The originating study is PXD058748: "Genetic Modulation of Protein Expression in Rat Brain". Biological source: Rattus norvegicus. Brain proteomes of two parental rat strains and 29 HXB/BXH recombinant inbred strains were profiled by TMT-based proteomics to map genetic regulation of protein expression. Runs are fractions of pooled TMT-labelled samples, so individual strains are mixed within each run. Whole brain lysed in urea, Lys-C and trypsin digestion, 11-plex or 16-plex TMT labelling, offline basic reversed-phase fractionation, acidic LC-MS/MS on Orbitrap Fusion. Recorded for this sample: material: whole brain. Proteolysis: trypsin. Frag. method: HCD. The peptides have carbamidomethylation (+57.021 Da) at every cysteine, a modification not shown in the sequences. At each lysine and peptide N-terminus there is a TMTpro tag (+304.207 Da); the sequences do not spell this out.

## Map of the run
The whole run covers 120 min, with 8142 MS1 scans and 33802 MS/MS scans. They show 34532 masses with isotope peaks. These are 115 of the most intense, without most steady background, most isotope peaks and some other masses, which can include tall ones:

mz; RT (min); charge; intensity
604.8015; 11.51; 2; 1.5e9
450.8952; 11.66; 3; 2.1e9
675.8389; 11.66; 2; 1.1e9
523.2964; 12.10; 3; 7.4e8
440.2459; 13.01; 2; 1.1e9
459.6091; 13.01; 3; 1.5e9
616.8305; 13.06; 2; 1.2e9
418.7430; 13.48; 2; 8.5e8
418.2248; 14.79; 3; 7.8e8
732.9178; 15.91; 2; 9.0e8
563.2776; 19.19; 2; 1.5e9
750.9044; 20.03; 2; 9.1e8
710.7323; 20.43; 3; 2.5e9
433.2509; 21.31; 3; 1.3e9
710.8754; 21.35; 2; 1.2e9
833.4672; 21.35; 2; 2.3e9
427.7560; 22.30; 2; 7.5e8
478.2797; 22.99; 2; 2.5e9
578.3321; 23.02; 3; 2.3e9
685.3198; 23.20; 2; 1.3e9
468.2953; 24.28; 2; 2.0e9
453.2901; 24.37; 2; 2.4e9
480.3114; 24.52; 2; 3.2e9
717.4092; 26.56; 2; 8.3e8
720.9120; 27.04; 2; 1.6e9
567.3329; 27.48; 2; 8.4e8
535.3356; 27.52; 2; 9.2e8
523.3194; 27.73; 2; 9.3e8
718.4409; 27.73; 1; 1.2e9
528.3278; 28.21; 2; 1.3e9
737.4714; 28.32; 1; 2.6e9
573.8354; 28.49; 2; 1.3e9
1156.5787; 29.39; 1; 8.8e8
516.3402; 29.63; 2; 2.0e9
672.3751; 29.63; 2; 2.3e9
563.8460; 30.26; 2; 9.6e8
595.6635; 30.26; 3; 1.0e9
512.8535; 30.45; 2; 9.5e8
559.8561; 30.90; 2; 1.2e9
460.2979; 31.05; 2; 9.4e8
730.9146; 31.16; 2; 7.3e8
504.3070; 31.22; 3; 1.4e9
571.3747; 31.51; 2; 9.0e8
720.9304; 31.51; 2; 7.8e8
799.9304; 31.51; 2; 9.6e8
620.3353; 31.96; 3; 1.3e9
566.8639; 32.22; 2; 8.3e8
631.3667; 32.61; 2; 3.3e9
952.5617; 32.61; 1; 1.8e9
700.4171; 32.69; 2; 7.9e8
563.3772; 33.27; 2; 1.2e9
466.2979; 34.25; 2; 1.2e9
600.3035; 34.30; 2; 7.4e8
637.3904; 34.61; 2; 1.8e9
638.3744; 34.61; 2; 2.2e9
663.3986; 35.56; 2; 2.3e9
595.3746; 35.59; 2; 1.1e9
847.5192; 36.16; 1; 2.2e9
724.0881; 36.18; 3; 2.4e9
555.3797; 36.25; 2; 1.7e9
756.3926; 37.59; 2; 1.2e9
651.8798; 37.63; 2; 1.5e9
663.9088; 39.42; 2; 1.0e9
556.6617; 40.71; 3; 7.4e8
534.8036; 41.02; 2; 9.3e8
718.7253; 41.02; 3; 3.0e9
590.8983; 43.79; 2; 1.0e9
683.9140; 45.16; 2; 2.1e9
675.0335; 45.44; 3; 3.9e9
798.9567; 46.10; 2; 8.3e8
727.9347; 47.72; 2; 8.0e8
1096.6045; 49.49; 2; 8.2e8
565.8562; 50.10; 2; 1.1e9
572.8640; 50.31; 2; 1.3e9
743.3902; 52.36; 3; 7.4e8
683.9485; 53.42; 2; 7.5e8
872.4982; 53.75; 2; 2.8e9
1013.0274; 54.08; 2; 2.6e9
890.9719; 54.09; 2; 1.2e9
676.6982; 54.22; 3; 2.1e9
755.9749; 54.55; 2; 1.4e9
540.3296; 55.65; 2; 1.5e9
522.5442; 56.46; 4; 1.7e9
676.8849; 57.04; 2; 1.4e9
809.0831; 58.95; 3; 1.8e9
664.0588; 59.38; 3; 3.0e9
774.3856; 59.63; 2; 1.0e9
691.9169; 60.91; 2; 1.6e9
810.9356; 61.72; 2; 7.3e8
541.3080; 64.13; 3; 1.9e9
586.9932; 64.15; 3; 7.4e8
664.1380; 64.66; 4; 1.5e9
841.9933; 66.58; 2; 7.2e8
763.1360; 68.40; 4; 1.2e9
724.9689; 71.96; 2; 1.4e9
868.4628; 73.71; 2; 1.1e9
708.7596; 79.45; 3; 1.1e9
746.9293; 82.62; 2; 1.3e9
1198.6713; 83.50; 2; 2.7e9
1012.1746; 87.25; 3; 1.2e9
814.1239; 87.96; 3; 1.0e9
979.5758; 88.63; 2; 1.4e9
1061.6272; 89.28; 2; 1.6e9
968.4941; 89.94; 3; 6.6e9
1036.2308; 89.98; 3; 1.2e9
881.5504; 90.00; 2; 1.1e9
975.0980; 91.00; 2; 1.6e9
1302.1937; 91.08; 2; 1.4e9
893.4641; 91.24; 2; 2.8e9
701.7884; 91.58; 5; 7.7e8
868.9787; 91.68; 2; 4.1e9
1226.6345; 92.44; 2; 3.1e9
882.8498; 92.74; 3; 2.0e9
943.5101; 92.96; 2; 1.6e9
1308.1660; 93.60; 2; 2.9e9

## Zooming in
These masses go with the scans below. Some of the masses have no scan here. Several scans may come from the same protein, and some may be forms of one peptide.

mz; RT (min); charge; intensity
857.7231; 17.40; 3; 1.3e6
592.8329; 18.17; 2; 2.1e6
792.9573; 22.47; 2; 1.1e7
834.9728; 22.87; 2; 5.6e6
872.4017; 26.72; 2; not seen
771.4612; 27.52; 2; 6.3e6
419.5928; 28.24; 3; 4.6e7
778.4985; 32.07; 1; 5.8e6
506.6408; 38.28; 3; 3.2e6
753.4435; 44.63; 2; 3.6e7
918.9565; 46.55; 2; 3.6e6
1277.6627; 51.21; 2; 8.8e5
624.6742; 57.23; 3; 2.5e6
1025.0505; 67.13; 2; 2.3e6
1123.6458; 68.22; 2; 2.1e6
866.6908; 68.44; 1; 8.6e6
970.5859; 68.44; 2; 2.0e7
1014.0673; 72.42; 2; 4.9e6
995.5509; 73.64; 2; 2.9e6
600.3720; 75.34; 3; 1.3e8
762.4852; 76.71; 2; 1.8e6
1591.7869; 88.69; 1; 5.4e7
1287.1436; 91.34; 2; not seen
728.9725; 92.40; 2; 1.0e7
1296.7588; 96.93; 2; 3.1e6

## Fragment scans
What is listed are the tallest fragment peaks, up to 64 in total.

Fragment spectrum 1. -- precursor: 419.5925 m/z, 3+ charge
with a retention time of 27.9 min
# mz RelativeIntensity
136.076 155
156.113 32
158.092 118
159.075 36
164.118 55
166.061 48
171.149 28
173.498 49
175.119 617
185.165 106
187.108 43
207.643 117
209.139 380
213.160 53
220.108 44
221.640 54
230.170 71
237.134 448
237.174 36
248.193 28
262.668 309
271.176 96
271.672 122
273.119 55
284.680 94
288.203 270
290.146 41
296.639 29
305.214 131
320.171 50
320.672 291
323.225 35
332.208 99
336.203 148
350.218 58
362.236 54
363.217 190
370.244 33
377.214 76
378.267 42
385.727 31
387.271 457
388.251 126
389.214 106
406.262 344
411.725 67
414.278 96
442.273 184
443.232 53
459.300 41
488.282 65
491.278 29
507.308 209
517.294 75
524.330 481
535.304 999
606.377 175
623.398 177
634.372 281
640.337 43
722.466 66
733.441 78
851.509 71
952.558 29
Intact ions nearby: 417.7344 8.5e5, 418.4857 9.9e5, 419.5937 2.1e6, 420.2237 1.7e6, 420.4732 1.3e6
What each peak is: 175.119 y1+; 288.203 y2+; 387.271 y3+; 524.330 y4+; 262.668 y4++; 623.398 y5+; 722.466 y6+; 851.509 y7+; 406.262 b1+; 535.304 b2+; 634.372 b3+; 733.441 b4+; 158.092 y1-NH3+; 271.176 y2-NH3+; 370.244 y3-NH3+; 517.294 b2-H2O+; 378.267 a1+; 507.308 a2+; 606.377 a3+; 185.165 VI-CO internal; 209.139 VH-CO internal; 213.160 VI internal; 237.134 VH internal; 336.203 VVH internal; 350.218 HVI internal; 305.214 tag ion
Proposed peptides:
- TEVVHVIR, secure, 99%
Protein: Ankyrin-3 (Ank3, O70511)

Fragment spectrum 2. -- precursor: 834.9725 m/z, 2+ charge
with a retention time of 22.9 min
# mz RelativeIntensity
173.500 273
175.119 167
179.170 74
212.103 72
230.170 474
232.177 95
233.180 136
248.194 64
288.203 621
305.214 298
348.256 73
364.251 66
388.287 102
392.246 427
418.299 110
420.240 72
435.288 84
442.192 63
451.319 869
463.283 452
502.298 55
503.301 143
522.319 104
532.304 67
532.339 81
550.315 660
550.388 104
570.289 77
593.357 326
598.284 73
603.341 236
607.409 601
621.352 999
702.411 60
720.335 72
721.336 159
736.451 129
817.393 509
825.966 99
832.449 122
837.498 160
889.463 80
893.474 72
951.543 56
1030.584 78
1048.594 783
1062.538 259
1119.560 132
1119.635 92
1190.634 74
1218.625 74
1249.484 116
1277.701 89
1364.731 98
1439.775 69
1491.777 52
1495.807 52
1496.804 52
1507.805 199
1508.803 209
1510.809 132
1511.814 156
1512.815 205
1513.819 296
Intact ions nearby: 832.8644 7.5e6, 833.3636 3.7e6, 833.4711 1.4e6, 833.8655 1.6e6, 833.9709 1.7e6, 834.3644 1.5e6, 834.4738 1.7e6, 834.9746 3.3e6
What each peak is: 451.319 y1+; 550.388 y2+; 607.409 y3+; 736.451 y4+; 837.498 y5+; 951.543 y6+; 1048.594 y7+; 1119.635 y8+; 1277.701 y10+; 392.246 b1+; 463.283 b2+; 550.315 b3+; 621.352 b4+; 832.449 b6+; 1062.538 b8+; 1119.560 b9+; 1218.625 b10+; 1030.584 y7-H2O+; 532.304 b3-H2O+; 603.341 b4-H2O+; 364.251 a1+; 435.288 a2+; 522.319 a3+; 593.357 a4+; 1190.634 a10+; 825.966 precursor-H2O++; 212.103 PN internal; 442.192 PNTE internal; 598.284 PNTEGV internal; 305.214 tag ion
Proposed peptides:
- SASAPNTEGVK, secure, 99%
Protein: Neuron navigator 3 (Nav3, A0A8I6ANV3)

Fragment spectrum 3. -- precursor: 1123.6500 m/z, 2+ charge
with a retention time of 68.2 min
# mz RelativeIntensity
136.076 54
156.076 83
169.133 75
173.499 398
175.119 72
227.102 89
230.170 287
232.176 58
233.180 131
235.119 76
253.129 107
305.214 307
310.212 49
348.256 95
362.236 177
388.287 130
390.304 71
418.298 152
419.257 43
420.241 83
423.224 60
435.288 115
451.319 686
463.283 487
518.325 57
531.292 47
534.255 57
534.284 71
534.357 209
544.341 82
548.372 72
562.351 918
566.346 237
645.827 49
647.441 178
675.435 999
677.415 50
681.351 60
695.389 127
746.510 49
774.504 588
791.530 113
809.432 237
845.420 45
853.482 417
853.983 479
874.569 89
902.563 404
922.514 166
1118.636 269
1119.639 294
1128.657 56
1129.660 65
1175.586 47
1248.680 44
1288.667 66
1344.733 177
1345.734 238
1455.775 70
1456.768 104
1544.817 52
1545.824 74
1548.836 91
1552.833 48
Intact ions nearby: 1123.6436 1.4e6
What each peak is: 451.319 y1+; 566.346 y2+; 695.389 y3+; 809.432 y4+; 922.514 y5+; 1118.636 y7+; 1344.733 y9+; 362.236 b1+; 463.283 b2+; 562.351 b3+; 675.435 b4+; 774.504 b5+; 902.563 b6+; 1128.657 b8+; 1455.775 y10-NH3+; 544.341 b3-H2O+; 435.288 a2+; 534.357 a3+; 647.441 a4+; 746.510 a5+; 874.569 a6+; 227.102 PE internal; 310.212 PVL internal; 423.224 PEPV internal; 305.214 tag ion; 1119.639 y7+ iso1; 1129.660 b8+ iso1; 1345.734 y9+ iso1; 1456.768 y10-NH3+ iso1
Proposed peptides:
- GTVIVQPEPVLNEDK, secure, 99%
Protein: Transcriptional regulator ATRX (Atrx, A0A8I6GFB1)

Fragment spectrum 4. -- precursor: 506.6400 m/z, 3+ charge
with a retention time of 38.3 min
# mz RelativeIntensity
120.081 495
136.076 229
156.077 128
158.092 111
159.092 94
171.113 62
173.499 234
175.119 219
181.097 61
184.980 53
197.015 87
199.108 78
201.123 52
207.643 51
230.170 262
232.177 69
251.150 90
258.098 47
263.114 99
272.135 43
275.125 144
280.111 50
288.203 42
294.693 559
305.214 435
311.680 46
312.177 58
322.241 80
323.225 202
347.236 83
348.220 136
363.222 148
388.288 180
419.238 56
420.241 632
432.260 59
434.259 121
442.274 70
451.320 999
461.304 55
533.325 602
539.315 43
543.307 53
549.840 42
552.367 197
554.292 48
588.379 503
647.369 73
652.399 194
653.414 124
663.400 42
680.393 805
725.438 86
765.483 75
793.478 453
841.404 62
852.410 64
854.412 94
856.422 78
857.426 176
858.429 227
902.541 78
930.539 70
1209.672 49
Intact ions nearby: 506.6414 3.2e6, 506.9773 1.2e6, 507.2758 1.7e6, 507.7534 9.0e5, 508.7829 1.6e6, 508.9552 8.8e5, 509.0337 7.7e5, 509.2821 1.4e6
What each peak is: 451.320 y1+; 588.379 y2+; 294.693 y2++; 725.438 y3+; 363.222 y3++; 549.840 y6++; 420.241 b1+; 533.325 b2+; 680.393 b3+; 793.478 b4+; 930.539 b5+; 652.399 a3+; 765.483 a4+; 902.541 a5+; 251.150 LH internal; 275.125 HH internal; 120.081 Imm-F; 305.214 tag ion
Proposed peptides:
- DLFLHHK, probable, 95%
Protein: Secretagogin (Scgn, Q6R556)

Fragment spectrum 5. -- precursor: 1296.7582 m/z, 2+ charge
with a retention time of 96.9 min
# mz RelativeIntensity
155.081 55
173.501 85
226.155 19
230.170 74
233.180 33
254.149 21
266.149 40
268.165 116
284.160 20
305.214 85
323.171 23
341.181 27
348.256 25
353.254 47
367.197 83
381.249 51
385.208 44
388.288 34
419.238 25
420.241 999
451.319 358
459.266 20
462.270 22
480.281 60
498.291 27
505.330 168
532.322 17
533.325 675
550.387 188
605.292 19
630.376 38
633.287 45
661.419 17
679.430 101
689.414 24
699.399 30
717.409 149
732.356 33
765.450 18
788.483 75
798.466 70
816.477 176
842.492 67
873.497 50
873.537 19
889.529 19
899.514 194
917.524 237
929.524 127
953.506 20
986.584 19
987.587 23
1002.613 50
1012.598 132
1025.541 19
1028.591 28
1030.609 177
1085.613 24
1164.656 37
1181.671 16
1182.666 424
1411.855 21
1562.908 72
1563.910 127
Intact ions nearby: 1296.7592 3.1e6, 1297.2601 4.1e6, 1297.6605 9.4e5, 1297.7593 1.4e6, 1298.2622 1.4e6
What each peak is: 451.319 y1+; 550.387 y2+; 679.430 y3+; 842.492 y4+; 929.524 y5+; 1028.591 y6+; 1085.613 y7+; 1182.666 y8+; 1562.908 y12+; 420.241 b1+; 533.325 b2+; 630.376 b3+; 717.409 b4+; 816.477 b5+; 917.524 b6+; 1030.609 b7+; 661.419 y3-H2O+; 1164.656 y8-H2O+; 699.399 b4-H2O+; 798.466 b5-H2O+; 899.514 b6-H2O+; 1012.598 b7-H2O+; 505.330 a2+; 689.414 a4+; 788.483 a5+; 889.529 a6+; 1002.613 a7+; 155.081 PG internal; 254.149 PGV internal; 266.149 PSV-H2O internal; 268.165 IPG internal; 284.160 PSV internal; 341.181 PGVS internal; 381.249 IPGL internal; 385.208 PSVT internal; 498.291 PSVTI internal; 633.287 PGVSYE internal; 305.214 tag ion; 1563.910 y12+ iso1
Proposed peptides:
- DIPSVTIPGLIPGVSYEVK, secure, 99%
Protein: protein-tyrosine-phosphatase (Ptprj, A0A0G2JXZ9)

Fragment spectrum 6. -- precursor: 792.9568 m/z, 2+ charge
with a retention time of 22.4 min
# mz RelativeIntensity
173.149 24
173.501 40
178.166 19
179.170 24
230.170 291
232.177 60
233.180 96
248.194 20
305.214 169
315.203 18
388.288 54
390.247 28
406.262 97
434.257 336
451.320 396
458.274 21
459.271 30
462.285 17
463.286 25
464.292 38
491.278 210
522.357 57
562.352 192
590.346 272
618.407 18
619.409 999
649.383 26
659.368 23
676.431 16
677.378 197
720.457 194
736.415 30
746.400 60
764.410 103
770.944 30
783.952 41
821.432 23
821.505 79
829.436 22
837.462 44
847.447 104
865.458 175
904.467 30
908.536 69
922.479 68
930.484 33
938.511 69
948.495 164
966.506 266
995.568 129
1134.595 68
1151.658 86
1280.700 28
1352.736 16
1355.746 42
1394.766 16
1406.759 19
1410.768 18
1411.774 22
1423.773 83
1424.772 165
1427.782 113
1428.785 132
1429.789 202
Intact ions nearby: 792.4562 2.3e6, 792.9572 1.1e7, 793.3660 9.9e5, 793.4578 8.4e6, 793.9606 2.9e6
What each peak is: 451.320 y1+; 522.357 y2+; 619.409 y3+; 720.457 y4+; 821.505 y5+; 908.536 y6+; 995.568 y7+; 1151.658 y9+; 434.257 b1+; 491.278 b2+; 590.346 b3+; 677.378 b4+; 764.410 b5+; 865.458 b6+; 966.506 b7+; 1134.595 b9+; 659.368 b4-H2O+; 746.400 b5-H2O+; 847.447 b6-H2O+; 948.495 b7-H2O+; 406.262 a1+; 463.286 a2+; 562.352 a3+; 649.383 a4+; 736.415 a5+; 837.462 a6+; 938.511 a7+; 783.952 precursor-H2O++; 305.214 tag ion
Proposed peptides:
- EGVSSTTPAK, secure, 99%
Protein: Splicing factor, arginine/serine-rich 19 (Scaf1, Q63624)

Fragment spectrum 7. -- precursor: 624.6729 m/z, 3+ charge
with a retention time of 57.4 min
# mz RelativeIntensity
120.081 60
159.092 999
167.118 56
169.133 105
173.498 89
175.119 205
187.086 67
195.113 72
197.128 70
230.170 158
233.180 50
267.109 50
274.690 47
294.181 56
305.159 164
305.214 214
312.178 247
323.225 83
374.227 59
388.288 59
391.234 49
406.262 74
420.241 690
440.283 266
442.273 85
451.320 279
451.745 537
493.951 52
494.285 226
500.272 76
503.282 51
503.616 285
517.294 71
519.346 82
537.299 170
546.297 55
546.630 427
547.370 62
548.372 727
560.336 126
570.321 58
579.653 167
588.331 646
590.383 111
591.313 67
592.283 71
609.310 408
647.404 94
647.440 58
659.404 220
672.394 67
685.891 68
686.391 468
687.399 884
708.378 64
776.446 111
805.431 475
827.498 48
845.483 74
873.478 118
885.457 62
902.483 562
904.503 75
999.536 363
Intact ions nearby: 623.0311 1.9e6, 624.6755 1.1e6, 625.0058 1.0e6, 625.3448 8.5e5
What each peak is: 175.119 y1+; 312.178 y2+; 609.310 y5+; 305.159 y5++; 708.378 y6+; 805.431 y7+; 902.483 y8+; 451.745 y8++; 999.536 y9+; 500.272 y9++; 420.241 b1+; 517.294 b2+; 588.331 b3+; 687.399 b4+; 873.478 b5+; 592.283 y5-NH3+; 885.457 y8-NH3+; 570.321 b3-H2O+; 560.336 a3+; 659.404 a4+; 845.483 a5+; 167.118 PP-CO internal; 169.133 PV-CO internal; 195.113 PP internal; 197.128 PV internal; 267.109 EH internal; 294.181 PPV internal; 391.234 PPPV internal; 591.313 PPVPAE internal; 159.092 Imm-W; 305.214 tag ion
Proposed peptides:
- DPAVWPPPVPAEHR, secure, 99%
Protein: Katanin p60 ATPase-containing subunit A-like 1 (Katnal1, Q5XIK7)

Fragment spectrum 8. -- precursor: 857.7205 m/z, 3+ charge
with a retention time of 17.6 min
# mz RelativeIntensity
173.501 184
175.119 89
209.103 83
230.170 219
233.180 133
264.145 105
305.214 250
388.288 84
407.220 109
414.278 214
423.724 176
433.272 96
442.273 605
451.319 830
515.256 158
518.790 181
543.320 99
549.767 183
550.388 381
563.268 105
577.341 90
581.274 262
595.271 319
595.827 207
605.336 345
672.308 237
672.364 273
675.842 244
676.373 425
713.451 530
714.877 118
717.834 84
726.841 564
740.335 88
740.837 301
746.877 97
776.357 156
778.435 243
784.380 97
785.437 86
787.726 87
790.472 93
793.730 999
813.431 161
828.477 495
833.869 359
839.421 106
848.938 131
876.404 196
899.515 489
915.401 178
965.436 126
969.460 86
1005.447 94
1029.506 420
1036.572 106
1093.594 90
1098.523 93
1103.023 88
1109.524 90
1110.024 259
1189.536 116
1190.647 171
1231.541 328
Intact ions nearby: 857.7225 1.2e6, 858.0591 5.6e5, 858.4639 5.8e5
What each peak is: 175.119 y1+; 876.404 y8+; 1005.447 y9+; 1231.541 y11+; 442.273 b1+; 543.320 b2+; 563.268 b7++; 423.724 b5-H2O++; 414.278 a1+; 305.214 tag ion
Proposed peptides:
- HTYGTM[+15.9949]NSQPEEGEEESGLR, probable, 90%
Protein: Osmosensitive cation channel TMEM63C (Tmem63c, D3ZNF5)

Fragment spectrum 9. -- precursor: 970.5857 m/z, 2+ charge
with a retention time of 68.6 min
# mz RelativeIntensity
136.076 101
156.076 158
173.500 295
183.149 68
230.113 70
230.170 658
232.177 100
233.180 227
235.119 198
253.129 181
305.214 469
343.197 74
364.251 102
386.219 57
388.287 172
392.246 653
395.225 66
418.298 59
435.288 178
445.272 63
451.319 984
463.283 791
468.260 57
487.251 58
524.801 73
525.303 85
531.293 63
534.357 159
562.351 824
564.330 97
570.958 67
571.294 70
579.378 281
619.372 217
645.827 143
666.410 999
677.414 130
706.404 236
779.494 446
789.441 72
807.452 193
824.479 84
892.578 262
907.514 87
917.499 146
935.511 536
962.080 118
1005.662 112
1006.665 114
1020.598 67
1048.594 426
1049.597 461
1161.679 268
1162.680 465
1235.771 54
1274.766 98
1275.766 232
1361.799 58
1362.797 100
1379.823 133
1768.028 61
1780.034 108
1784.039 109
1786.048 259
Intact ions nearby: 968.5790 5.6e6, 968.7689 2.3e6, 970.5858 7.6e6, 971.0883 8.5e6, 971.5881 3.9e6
What each peak is: 451.319 y1+; 579.378 y2+; 666.410 y3+; 779.494 y4+; 892.578 y5+; 1005.662 y6+; 392.246 b1+; 463.283 b2+; 562.351 b3+; 619.372 b4+; 706.404 b5+; 807.452 b6+; 935.511 b7+; 1048.594 b8+; 1161.679 b9+; 1274.766 b10+; 1361.799 b11+; 445.272 b2-H2O+; 789.441 b6-H2O+; 917.499 b7-H2O+; 364.251 a1+; 435.288 a2+; 534.357 a3+; 907.514 a7+; 1020.598 a8+; 962.080 precursor-NH3++; 230.113 TQ internal; 343.197 TQL internal; 305.214 tag ion; 1006.665 y6+ iso1; 1049.597 b8+ iso1
Proposed peptides:
- SAVGSTQLLLSQK, secure, 99%
Protein: Discs, large (Drosophila) homolog-associated protein 3, isoform CRA_b (Dlgap3, A6ISC6)

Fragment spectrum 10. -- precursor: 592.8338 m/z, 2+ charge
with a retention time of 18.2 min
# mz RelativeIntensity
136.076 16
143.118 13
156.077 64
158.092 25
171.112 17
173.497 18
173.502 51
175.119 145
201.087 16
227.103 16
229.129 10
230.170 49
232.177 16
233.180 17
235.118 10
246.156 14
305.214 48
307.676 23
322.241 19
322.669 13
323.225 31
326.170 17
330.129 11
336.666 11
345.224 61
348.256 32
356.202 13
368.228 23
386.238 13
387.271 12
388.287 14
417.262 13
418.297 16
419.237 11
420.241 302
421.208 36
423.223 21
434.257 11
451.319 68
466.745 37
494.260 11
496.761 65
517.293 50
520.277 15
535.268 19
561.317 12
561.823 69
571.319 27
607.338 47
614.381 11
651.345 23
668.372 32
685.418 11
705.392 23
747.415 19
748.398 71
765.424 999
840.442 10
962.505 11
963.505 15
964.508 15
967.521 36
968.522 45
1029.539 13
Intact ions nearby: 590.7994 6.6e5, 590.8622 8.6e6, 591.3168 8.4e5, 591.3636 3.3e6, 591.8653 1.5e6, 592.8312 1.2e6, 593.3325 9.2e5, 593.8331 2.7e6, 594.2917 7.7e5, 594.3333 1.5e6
What each peak is: 175.119 y1+; 246.156 y2+; 345.224 y3+; 571.319 y5+; 668.372 y6+; 765.424 y7+; 420.241 b1+; 517.293 b2+; 840.442 b5+; 158.092 y1-NH3+; 229.129 y2-NH3+; 651.345 y6-NH3+; 747.415 y7-H2O+; 748.398 y7-NH3+; 143.118 VA-CO internal; 171.112 VA internal; 227.103 PE internal; 326.170 PEV internal; 421.208 PPPE internal; 423.223 PPEV internal; 494.260 PPEVA internal; 520.277 PPPEV internal; 305.214 tag ion
Proposed peptides:
- DPPPEVAR, secure, 98%
Protein: Type II inositol 3,4-bisphosphate 4-phosphatase (Inpp4b, Q9QWG5)

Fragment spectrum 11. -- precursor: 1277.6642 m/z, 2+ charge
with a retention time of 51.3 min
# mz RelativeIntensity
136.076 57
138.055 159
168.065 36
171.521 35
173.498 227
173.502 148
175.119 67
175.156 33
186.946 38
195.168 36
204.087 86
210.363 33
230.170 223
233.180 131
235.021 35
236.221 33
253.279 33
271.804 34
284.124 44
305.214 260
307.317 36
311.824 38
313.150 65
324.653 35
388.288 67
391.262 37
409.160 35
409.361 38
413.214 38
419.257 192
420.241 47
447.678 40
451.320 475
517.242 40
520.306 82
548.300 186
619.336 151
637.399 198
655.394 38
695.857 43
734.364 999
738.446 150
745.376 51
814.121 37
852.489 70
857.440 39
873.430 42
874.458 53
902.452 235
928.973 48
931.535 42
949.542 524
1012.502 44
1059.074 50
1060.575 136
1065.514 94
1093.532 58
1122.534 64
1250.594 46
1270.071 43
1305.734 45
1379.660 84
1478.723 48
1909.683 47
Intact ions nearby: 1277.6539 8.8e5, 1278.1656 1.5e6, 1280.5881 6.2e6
What each peak is: 451.320 y1+; 637.399 y2+; 738.446 y3+; 852.489 y4+; 949.542 y5+; 419.257 b1+; 548.300 b2+; 619.336 b3+; 734.364 b4+; 902.452 b6+; 1065.514 b7+; 1122.534 b8+; 1250.594 b9+; 931.535 y5-H2O+; 1060.575 y6-NH3+; 391.262 a1+; 520.306 a2+; 874.458 a6+; 284.124 ADP internal; 313.150 PNT internal; 413.214 GQQV internal; 517.242 PAYGQ internal; 136.076 Imm-Y; 305.214 tag ion
Proposed peptides:
- NEADPAYGQQVQPNTWK, secure, 99%
Protein: Lipoma-preferred partner homolog (Lpp, Q5XI07)

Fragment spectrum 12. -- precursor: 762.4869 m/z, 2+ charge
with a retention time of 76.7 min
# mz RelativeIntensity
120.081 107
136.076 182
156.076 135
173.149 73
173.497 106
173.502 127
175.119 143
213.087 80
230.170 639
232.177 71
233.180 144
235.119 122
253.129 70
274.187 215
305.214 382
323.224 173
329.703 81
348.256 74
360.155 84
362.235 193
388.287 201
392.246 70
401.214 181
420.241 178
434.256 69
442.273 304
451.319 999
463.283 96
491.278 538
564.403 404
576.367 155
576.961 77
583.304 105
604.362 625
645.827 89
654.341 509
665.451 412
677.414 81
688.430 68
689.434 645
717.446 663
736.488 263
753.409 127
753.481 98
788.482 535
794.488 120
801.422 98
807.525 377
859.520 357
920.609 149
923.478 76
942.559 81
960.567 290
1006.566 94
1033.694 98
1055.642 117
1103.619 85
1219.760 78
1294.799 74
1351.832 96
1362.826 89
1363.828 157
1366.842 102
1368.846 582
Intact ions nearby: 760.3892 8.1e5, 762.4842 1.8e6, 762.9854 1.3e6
What each peak is: 451.319 y1+; 564.403 y2+; 665.451 y3+; 736.488 y4+; 807.525 y5+; 920.609 y6+; 1033.694 y7+; 362.235 b1+; 491.278 b2+; 604.362 b3+; 717.446 b4+; 788.482 b5+; 859.520 b6+; 960.567 b7+; 942.559 b7-H2O+; 1055.642 b8-H2O+; 463.283 a2+; 576.367 a3+; 753.481 precursor-H2O++; 305.214 tag ion
Proposed peptides:
- GELLAATLK, secure, 99%
Protein: Kaptin (Actin binding protein) (Predicted), isoform CRA_a (Kptn, B2RYG4)

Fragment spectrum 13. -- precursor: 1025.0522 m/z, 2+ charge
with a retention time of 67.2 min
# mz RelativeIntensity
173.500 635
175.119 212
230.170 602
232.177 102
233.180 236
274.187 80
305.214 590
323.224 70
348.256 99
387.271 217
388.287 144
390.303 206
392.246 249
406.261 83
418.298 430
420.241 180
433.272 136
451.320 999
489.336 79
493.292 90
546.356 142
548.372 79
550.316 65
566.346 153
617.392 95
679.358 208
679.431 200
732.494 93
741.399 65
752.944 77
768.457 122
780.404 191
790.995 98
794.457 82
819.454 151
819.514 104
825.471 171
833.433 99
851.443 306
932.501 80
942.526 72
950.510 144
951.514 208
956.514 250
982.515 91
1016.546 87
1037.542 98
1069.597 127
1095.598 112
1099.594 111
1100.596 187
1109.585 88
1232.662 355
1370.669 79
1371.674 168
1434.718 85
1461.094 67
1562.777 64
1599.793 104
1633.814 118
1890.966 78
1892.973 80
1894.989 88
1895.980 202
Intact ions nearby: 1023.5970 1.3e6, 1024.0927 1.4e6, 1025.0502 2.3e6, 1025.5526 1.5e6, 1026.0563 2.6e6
What each peak is: 451.320 y1+; 566.346 y2+; 679.431 y3+; 794.457 y4+; 1099.594 y7+; 392.246 b1+; 493.292 b2+; 550.316 b3+; 679.358 b4+; 780.404 b5+; 851.443 b6+; 950.510 b7+; 1037.542 b8+; 1370.669 b11+; 741.399 y11-H2O++; 833.433 b6-H2O+; 932.501 b7-H2O+; 1016.546 precursor-NH3++; 305.214 tag ion
Proposed peptides:
- STGETAVSAFDIDK, secure, 99%
Protein: F-box only protein 9 (Fbxo9, Q5U2X1)

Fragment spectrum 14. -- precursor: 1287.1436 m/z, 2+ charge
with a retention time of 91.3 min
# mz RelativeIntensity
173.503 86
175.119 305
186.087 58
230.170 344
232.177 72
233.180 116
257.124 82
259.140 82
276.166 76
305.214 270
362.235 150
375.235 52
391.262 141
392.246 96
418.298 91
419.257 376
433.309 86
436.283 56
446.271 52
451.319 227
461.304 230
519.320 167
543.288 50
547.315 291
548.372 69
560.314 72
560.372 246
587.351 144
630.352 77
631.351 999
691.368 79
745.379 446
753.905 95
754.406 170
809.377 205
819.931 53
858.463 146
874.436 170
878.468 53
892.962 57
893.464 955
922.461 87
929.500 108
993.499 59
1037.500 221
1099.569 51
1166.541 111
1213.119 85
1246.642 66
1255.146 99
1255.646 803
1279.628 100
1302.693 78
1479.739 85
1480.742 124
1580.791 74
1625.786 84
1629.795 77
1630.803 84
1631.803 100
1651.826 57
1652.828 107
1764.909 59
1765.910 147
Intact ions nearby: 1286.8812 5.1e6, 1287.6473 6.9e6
What each peak is: 175.119 y1+; 276.166 y2+; 375.235 y3+; 446.271 y4+; 560.314 y5+; 631.351 y6+; 874.436 y9+; 1037.500 y10+; 1166.541 y11+; 1279.628 y12+; 1479.739 y14+; 1580.791 y15+; 1651.826 y16+; 1764.909 y17+; 419.257 b1+; 547.315 b2+; 809.377 b4+; 922.461 b5+; 993.499 b6+; 259.140 y2-NH3+; 543.288 y5-NH3+; 630.352 b3-CH4SO+; 745.379 b4-CH4SO+; 858.463 b5-CH4SO+; 929.500 b6-CH4SO+; 391.262 a1+; 519.320 a2+; 1255.146 precursor-CH4SO++; 257.124 ANA internal; 305.214 tag ion; 1480.742 y14+ iso1; 1652.828 y16+ iso1
Proposed peptides:
- NQM[+15.9949]DIATSLLEYGADANAVTR, secure, 99%
Protein: Ankyrin-3 (Ank3, O70511)

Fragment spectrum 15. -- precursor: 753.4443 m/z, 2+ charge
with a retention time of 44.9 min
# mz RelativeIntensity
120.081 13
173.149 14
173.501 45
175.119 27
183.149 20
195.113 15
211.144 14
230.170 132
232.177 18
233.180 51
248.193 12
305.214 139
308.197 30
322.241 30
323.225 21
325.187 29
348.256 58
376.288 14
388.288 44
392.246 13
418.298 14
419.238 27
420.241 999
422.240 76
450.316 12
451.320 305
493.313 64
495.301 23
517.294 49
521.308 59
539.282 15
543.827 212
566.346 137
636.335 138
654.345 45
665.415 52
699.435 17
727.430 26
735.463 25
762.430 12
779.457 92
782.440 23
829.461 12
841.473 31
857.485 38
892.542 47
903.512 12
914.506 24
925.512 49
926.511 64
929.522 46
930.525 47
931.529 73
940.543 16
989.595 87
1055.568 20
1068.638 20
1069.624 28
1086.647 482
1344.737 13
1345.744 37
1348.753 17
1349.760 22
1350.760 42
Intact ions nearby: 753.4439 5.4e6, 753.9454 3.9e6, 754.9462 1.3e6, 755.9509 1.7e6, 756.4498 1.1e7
What each peak is: 451.320 y1+; 566.346 y2+; 665.415 y3+; 779.457 y4+; 892.542 y5+; 989.595 y6+; 495.301 y6++; 1086.647 y7+; 543.827 y7++; 420.241 b1+; 517.294 b2+; 727.430 b4+; 841.473 b5+; 940.543 b6+; 1055.568 b7+; 762.430 y4-NH3+; 1068.638 y7-H2O+; 1069.624 y7-NH3+; 392.246 a1+; 699.435 a4+; 183.149 PL-CO internal; 195.113 PP internal; 211.144 PL internal; 308.197 PPL internal; 325.187 PLN internal; 422.240 PPLN internal; 521.308 PPLNV internal; 539.282 PLNVD internal; 636.335 PPLNVD internal; 305.214 tag ion
Proposed peptides:
- DPPLNVDK, secure, 99%
Protein: Ras-related protein M-Ras (Mras, P97538)

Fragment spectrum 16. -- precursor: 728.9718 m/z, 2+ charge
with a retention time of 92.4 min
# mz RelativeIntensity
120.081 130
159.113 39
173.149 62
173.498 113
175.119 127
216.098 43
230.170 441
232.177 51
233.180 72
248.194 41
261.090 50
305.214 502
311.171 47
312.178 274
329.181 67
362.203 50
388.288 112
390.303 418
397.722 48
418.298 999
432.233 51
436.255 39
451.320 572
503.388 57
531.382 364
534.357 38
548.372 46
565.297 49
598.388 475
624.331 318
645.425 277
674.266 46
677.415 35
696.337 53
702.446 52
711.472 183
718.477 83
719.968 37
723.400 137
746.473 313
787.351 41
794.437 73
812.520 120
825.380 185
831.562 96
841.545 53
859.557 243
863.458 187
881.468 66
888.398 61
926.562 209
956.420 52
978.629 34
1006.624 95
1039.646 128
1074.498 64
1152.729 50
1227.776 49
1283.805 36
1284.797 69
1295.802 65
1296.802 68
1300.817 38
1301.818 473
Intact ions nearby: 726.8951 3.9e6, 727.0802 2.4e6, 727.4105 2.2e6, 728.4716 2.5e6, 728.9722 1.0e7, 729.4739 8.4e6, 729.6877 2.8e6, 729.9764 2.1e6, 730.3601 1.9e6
What each peak is: 451.320 y1+; 598.388 y2+; 711.472 y3+; 812.520 y4+; 926.562 y5+; 1039.646 y6+; 418.298 b1+; 531.382 b2+; 645.425 b3+; 746.473 b4+; 859.557 b5+; 1006.624 b6+; 841.545 b5-H2O+; 390.303 a1+; 503.388 a2+; 718.477 a4+; 831.562 a5+; 978.629 a6+; 719.968 precursor-H2O++; 216.098 NT internal; 311.171 INT-H2O internal; 329.181 INT internal; 120.081 Imm-F; 305.214 tag ion
Proposed peptides:
- IINTIFK, uncertain, 50%
- LINTLFK, uncertain, 50%
Mass alone cannot separate the I and L versions.
Protein: Septin-9 (Septin9, Q9QZR6)
Likely also present: GFDVASVMSVTLSCDHR [z=3] - 175.119 y1+; 312.178 y2+; 624.331 b3+; 674.266 y5+; 723.400 b4+; 787.351 y6+; 794.437 b5+; 881.468 b6+; 888.398 y7+; 1074.498 y9+

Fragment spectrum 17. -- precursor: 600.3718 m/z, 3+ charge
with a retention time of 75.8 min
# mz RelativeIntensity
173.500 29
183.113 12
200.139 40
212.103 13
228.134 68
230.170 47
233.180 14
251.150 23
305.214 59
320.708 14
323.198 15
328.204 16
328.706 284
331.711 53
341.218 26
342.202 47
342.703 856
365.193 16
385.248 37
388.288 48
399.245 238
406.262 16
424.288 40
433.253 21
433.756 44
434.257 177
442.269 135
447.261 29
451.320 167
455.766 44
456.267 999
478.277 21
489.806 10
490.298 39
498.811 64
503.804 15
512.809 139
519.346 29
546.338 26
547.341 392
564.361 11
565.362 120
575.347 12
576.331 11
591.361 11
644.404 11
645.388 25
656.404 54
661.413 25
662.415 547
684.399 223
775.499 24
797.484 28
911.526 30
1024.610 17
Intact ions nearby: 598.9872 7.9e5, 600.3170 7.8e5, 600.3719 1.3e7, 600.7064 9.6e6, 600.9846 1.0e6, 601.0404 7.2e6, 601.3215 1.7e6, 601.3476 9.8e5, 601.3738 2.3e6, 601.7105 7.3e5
What each peak is: 451.320 y1+; 565.362 y2+; 662.415 y3+; 331.711 y3++; 775.499 y4+; 434.257 b1+; 547.341 b2+; 684.399 b3+; 342.703 b3++; 797.484 b4+; 399.245 b4++; 911.526 b5+; 456.267 b5++; 1024.610 b6+; 512.809 b6++; 644.404 y3-H2O+; 645.388 y3-NH3+; 323.198 y3-NH3++; 447.261 b5-H2O++; 503.804 b6-H2O++; 406.262 a1+; 519.346 a2+; 656.404 a3+; 200.139 IN-CO internal; 212.103 PN internal; 228.134 IN internal; 251.150 LH internal; 341.218 INL internal; 365.193 HIN internal; 478.277 LHIN internal; 305.214 tag ion
Proposed peptides:
- ELHINLIPNK, secure, 99%
Protein: Heat shock protein HSP 90-alpha (Hsp90aa1, P82995)

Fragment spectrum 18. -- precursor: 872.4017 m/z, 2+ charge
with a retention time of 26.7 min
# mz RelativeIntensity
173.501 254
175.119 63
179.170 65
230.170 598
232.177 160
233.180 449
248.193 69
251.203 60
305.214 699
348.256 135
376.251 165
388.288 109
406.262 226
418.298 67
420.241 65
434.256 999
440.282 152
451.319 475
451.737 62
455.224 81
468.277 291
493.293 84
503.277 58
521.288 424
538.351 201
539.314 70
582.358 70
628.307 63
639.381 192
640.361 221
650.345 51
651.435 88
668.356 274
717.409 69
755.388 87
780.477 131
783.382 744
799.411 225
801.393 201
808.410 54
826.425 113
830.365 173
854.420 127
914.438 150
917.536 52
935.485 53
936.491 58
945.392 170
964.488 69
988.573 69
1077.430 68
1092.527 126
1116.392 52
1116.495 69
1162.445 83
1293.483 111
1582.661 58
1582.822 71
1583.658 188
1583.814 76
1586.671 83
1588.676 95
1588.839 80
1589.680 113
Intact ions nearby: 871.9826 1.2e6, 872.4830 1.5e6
What each peak is: 451.319 y1+; 582.358 y2+; 639.381 y3+; 799.411 y4+; 914.438 y5+; 1116.495 y7+; 468.277 b1+; 628.307 b2+; 830.365 b4+; 945.392 b5+; 1162.445 b7+; 1293.483 b8+; 440.282 a1+; 305.214 tag ion
Proposed peptides:
- YCSDDCGMK, secure, 99%
Protein: CXXC-type zinc finger protein 1 (Cxxc1, F7EKZ5)

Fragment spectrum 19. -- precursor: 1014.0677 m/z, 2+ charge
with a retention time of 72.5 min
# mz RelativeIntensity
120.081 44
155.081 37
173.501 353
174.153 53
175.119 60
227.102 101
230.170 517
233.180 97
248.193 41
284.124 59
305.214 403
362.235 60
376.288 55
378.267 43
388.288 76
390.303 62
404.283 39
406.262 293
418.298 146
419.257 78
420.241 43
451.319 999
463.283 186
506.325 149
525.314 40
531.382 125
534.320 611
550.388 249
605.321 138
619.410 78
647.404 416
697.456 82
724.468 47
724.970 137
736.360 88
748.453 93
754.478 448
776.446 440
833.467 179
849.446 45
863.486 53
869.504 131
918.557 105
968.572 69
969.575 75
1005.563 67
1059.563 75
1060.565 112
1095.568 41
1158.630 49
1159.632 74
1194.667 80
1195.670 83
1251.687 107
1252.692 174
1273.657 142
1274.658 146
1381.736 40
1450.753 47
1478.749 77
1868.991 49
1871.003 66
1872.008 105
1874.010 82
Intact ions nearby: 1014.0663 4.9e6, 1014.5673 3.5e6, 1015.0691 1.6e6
What each peak is: 451.319 y1+; 550.388 y2+; 697.456 y3+; 754.478 y4+; 869.504 y5+; 968.572 y6+; 1194.667 y8+; 1251.687 y9+; 406.262 b1+; 463.283 b2+; 534.320 b3+; 647.404 b4+; 776.446 b5+; 833.467 b6+; 1059.563 b8+; 1158.630 b9+; 1273.657 b10+; 378.267 a1+; 506.325 a3+; 619.410 a4+; 748.453 a5+; 1005.563 precursor-NH3++; 155.081 GP internal; 227.102 PE internal; 284.124 EGP internal; 120.081 Imm-F; 305.214 tag ion; 969.575 y6+ iso1; 1195.670 y8+ iso1; 1274.658 b10+ iso1
Proposed peptides:
- TGALEGPEVDGFVK, secure, 99%
Protein: Secretagogin (Scgn, Q6R556)

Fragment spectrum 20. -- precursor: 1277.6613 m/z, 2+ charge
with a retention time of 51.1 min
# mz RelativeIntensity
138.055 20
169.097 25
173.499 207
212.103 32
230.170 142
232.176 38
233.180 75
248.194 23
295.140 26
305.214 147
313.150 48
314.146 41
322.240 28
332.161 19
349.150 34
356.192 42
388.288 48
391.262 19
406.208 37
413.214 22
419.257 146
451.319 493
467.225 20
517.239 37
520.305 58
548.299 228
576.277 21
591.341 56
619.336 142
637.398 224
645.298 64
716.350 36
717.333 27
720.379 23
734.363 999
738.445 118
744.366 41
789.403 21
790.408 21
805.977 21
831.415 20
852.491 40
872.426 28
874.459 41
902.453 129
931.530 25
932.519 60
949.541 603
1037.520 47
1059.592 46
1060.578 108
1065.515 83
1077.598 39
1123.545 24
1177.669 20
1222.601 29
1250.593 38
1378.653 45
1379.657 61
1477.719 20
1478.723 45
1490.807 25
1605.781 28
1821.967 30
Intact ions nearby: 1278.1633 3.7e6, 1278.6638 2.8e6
The same precursor as scan 11 and at about the same time. Shared peaks include that scan's b6+, b7+, b9+, y1+, y2+, y3+, y4+ and y5+.
What each peak is: 451.319 y1+; 637.398 y2+; 738.445 y3+; 852.491 y4+; 949.541 y5+; 1077.598 y6+; 419.257 b1+; 548.299 b2+; 619.336 b3+; 734.363 b4+; 831.415 b5+; 902.453 b6+; 1065.515 b7+; 1250.593 b9+; 1378.653 b10+; 1477.719 b11+; 1605.781 b12+; 931.530 y5-H2O+; 932.519 y5-NH3+; 1059.592 y6-H2O+; 1060.578 y6-NH3+; 716.350 b4-H2O+; 717.333 b4-NH3+; 391.262 a1+; 520.305 a2+; 591.341 a3+; 874.459 a6+; 1037.520 a7+; 1222.601 a9+; 169.097 PA internal; 212.103 PN internal; 295.140 PNT-H2O internal; 313.150 PNT internal; 314.146 GQQ internal; 332.161 PAY internal; 349.150 YGQ internal; 356.192 QQV internal; 413.214 GQQV internal; 517.239 PAYGQ internal; 645.298 PAYGQQ internal; 305.214 tag ion; 1379.657 b10+ iso1
Proposed peptides:
- NEADPAYGQQVQPNTWK, secure, 99%
Protein: Lipoma-preferred partner homolog (Lpp, Q5XI07)

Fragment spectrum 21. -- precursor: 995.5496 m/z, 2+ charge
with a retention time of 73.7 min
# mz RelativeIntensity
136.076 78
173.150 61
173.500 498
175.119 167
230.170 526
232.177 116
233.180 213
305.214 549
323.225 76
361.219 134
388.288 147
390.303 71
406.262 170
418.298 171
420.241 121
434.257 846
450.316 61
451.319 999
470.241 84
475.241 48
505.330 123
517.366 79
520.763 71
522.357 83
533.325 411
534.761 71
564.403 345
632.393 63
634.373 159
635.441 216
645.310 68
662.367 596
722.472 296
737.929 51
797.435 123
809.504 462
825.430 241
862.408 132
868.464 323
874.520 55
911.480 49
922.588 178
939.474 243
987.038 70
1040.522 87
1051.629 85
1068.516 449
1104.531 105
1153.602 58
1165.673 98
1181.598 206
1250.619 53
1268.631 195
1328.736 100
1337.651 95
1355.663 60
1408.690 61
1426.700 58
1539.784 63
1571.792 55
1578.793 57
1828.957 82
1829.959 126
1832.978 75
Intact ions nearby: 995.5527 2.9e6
What each peak is: 451.319 y1+; 564.403 y2+; 635.441 y3+; 722.472 y4+; 809.504 y5+; 922.588 y6+; 1051.629 y7+; 1165.673 y8+; 1328.736 y9+; 434.257 b1+; 533.325 b2+; 662.367 b3+; 825.430 b4+; 939.474 b5+; 1068.516 b6+; 1181.598 b7+; 1268.631 b8+; 1355.663 b9+; 1426.700 b10+; 1539.784 b11+; 1250.619 b8-H2O+; 1337.651 b9-H2O+; 1408.690 b10-H2O+; 406.262 a1+; 505.330 a2+; 634.373 a3+; 797.435 a4+; 911.480 a5+; 1040.522 a6+; 1153.602 a7+; 987.038 precursor-NH3++; 136.076 Imm-Y; 305.214 tag ion
Proposed peptides:
- EVEYNELSSALK, secure, 99%
Protein: Cytoplasmic dynein 2 heavy chain 1 (Dync2h1, Q9JJ79)

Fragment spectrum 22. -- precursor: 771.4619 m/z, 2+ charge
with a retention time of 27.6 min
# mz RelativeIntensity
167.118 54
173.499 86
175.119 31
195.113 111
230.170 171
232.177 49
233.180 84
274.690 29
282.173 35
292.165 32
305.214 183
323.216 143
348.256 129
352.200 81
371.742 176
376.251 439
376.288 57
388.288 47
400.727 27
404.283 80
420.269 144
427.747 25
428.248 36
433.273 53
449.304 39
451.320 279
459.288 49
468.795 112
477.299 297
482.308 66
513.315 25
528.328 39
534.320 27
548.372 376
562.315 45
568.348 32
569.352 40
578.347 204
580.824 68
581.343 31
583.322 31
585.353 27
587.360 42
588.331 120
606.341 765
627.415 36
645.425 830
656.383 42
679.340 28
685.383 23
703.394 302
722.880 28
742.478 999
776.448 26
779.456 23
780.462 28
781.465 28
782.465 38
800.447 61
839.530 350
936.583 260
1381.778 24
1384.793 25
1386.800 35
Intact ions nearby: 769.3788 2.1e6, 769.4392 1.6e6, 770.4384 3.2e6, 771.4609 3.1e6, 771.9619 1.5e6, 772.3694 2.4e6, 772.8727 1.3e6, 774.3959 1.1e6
What each peak is: 451.320 y1+; 548.372 y2+; 645.425 y3+; 742.478 y4+; 371.742 y4++; 839.530 y5+; 420.269 y5++; 936.583 y6+; 468.795 y6++; 376.251 b1+; 477.299 b2+; 606.341 b3+; 703.394 b4+; 800.447 b5+; 627.415 y3-H2O+; 459.288 b2-H2O+; 588.331 b3-H2O+; 685.383 b4-H2O+; 348.256 a1+; 449.304 a2+; 578.347 a3+; 167.118 PP-CO internal; 195.113 PP internal; 292.165 PPP internal; 305.214 tag ion
Proposed peptides:
- ATEPPPPPK, secure, 99%
Protein: Cyclin-K (Ccnk, A1L1L5)

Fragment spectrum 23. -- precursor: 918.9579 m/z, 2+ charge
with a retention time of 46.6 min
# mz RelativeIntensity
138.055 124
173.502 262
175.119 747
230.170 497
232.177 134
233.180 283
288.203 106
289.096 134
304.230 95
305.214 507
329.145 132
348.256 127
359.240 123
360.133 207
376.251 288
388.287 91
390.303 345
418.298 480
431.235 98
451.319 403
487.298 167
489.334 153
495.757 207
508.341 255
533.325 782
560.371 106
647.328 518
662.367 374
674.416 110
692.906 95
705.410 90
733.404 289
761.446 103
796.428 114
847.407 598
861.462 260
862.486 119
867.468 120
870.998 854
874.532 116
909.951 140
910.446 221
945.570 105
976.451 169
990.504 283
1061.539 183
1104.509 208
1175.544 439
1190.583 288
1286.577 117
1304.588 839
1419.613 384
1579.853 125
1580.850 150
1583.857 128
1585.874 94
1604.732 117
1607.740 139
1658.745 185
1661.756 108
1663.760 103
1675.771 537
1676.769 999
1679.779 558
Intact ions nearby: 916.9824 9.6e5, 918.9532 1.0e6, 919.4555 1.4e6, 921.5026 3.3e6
What each peak is: 175.119 y1+; 288.203 y2+; 359.240 y3+; 487.298 y4+; 647.328 y5+; 847.407 y7+; 976.451 y8+; 1104.509 y9+; 1175.544 y10+; 1304.588 y11+; 1419.613 y12+; 418.298 b1+; 533.325 b2+; 662.367 b3+; 733.404 b4+; 861.462 b5+; 990.504 b6+; 1061.539 b7+; 1190.583 b8+; 1286.577 y11-H2O+; 390.303 a1+; 705.410 a4+; 909.951 precursor-H2O++; 910.446 precursor-NH3++; 289.096 CQ internal; 329.145 EAQ internal; 360.133 CQA internal; 305.214 tag ion
Proposed peptides:
- LDEAQEAECQALR, secure, 99%
Protein: Serine/threonine-protein kinase TAO3 (Taok3, Q53UA7)

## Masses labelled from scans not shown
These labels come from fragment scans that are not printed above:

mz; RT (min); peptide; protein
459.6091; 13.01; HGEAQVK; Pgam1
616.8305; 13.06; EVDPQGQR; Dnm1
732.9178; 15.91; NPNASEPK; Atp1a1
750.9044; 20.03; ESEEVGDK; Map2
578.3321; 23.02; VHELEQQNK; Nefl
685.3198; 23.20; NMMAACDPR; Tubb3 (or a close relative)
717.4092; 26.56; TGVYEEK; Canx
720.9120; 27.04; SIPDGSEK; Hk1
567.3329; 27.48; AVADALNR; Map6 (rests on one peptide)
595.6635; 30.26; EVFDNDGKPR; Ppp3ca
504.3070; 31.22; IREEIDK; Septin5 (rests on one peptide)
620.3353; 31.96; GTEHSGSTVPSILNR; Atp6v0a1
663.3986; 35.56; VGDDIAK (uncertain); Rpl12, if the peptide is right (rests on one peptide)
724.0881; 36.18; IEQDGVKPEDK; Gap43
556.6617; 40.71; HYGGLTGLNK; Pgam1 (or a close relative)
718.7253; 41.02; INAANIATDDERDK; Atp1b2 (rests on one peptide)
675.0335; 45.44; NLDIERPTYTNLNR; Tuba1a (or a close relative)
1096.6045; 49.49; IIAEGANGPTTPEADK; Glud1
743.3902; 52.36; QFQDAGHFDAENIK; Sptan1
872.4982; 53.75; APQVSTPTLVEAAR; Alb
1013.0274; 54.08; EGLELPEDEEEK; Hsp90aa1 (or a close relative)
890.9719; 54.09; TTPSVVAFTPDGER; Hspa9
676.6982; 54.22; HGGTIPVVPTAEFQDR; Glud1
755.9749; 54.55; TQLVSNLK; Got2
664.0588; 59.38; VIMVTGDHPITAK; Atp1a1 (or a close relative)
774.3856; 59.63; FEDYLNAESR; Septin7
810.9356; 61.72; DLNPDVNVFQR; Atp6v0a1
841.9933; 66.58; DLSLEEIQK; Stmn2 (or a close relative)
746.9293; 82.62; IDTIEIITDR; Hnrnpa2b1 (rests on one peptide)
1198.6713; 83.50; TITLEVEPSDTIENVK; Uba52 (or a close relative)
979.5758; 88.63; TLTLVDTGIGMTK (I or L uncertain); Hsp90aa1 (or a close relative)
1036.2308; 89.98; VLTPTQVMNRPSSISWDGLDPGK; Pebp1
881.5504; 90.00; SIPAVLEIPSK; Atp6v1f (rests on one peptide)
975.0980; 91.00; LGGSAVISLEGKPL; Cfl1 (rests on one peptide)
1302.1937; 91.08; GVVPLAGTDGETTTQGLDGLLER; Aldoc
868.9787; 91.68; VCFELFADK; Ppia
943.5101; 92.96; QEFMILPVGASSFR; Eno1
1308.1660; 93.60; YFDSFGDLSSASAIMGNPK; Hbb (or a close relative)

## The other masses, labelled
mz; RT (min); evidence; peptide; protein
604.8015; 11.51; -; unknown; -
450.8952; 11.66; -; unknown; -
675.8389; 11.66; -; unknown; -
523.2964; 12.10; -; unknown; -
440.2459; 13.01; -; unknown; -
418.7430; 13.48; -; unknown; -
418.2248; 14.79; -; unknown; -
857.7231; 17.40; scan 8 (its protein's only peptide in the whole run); HTYGTM[+15.9949]NSQPEEGEEESGLR; Tmem63c (rests on one peptide)
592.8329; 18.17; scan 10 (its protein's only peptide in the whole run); DPPPEVAR; Inpp4b (rests on one peptide)
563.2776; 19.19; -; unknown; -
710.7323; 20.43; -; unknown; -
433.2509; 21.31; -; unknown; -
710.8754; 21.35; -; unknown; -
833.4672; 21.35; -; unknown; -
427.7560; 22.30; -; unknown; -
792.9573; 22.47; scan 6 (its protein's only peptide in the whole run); EGVSSTTPAK; Scaf1 (rests on one peptide)
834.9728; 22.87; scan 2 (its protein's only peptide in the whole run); SASAPNTEGVK; Nav3 (rests on one peptide)
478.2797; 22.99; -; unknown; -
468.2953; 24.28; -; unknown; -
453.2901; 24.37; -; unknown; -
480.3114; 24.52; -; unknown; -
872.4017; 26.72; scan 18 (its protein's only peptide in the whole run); YCSDDCGMK; Cxxc1 (rests on one peptide)
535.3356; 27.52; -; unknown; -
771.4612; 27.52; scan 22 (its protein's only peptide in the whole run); ATEPPPPPK; Ccnk (rests on one peptide)
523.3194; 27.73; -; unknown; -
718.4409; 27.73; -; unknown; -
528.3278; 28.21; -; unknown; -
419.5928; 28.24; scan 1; TEVVHVIR; Ank3
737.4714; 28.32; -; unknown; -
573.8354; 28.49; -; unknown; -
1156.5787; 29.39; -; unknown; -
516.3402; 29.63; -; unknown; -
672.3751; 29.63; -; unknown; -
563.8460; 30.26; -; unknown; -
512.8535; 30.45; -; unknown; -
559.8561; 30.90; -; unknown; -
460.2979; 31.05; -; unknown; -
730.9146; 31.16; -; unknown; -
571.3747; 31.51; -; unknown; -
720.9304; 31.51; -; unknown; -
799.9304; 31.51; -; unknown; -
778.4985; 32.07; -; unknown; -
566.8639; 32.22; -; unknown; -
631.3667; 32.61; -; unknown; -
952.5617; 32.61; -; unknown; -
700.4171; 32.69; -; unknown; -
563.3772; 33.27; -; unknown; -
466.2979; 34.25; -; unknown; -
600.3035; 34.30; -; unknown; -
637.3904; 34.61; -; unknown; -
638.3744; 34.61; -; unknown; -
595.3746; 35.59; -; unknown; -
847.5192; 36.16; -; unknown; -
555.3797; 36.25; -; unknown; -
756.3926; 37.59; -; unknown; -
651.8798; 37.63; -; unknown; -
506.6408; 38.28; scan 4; DLFLHHK; Scgn
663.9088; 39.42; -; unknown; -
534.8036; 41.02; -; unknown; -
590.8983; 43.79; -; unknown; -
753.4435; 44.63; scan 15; DPPLNVDK; Mras
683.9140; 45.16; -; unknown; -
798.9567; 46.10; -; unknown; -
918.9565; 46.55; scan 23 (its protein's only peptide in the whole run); LDEAQEAECQALR; Taok3 (rests on one peptide)
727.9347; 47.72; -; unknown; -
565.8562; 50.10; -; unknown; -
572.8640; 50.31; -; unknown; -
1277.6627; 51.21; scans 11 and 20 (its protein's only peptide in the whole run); NEADPAYGQQVQPNTWK; Lpp (rests on one peptide)
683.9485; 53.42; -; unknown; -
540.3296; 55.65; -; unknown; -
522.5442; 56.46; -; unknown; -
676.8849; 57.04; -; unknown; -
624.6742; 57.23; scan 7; DPAVWPPPVPAEHR; Katnal1
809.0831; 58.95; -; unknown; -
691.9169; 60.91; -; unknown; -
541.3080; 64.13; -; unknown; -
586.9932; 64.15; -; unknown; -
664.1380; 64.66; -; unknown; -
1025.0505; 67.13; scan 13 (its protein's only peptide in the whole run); STGETAVSAFDIDK; Fbxo9 (rests on one peptide)
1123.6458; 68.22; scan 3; GTVIVQPEPVLNEDK; Atrx
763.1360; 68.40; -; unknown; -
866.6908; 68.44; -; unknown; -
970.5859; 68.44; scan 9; SAVGSTQLLLSQK; Dlgap3
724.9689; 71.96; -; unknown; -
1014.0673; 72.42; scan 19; TGALEGPEVDGFVK; Scgn
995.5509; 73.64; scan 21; EVEYNELSSALK; Dync2h1
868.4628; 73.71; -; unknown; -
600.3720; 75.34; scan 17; ELHINLIPNK; Hsp90aa1
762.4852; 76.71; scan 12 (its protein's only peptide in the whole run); GELLAATLK; Kptn (rests on one peptide)
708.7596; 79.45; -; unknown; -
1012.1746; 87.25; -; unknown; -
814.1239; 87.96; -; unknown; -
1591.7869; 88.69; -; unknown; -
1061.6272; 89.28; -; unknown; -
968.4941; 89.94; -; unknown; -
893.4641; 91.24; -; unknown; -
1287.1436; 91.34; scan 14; NQM[+15.9949]DIATSLLEYGADANAVTR; Ank3
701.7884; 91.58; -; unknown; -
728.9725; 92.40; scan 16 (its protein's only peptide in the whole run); IINTIFK (I or L uncertain); Septin9 (rests on one peptide)
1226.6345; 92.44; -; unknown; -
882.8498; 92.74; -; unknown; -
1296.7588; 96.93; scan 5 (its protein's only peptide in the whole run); DIPSVTIPGLIPGVSYEVK; Ptprj (rests on one peptide)

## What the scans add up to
- Scans 1 and 14: 2 peptides of Ankyrin-3 (Ank3, O70511). These scans cover residues 650-670 and 2158-2165 of its 2622 residues.
- Scans 4 and 19: 2 peptides of Secretagogin (Scgn, Q6R556). These scans cover residues 136-142 and 214-227 of its 276 residues.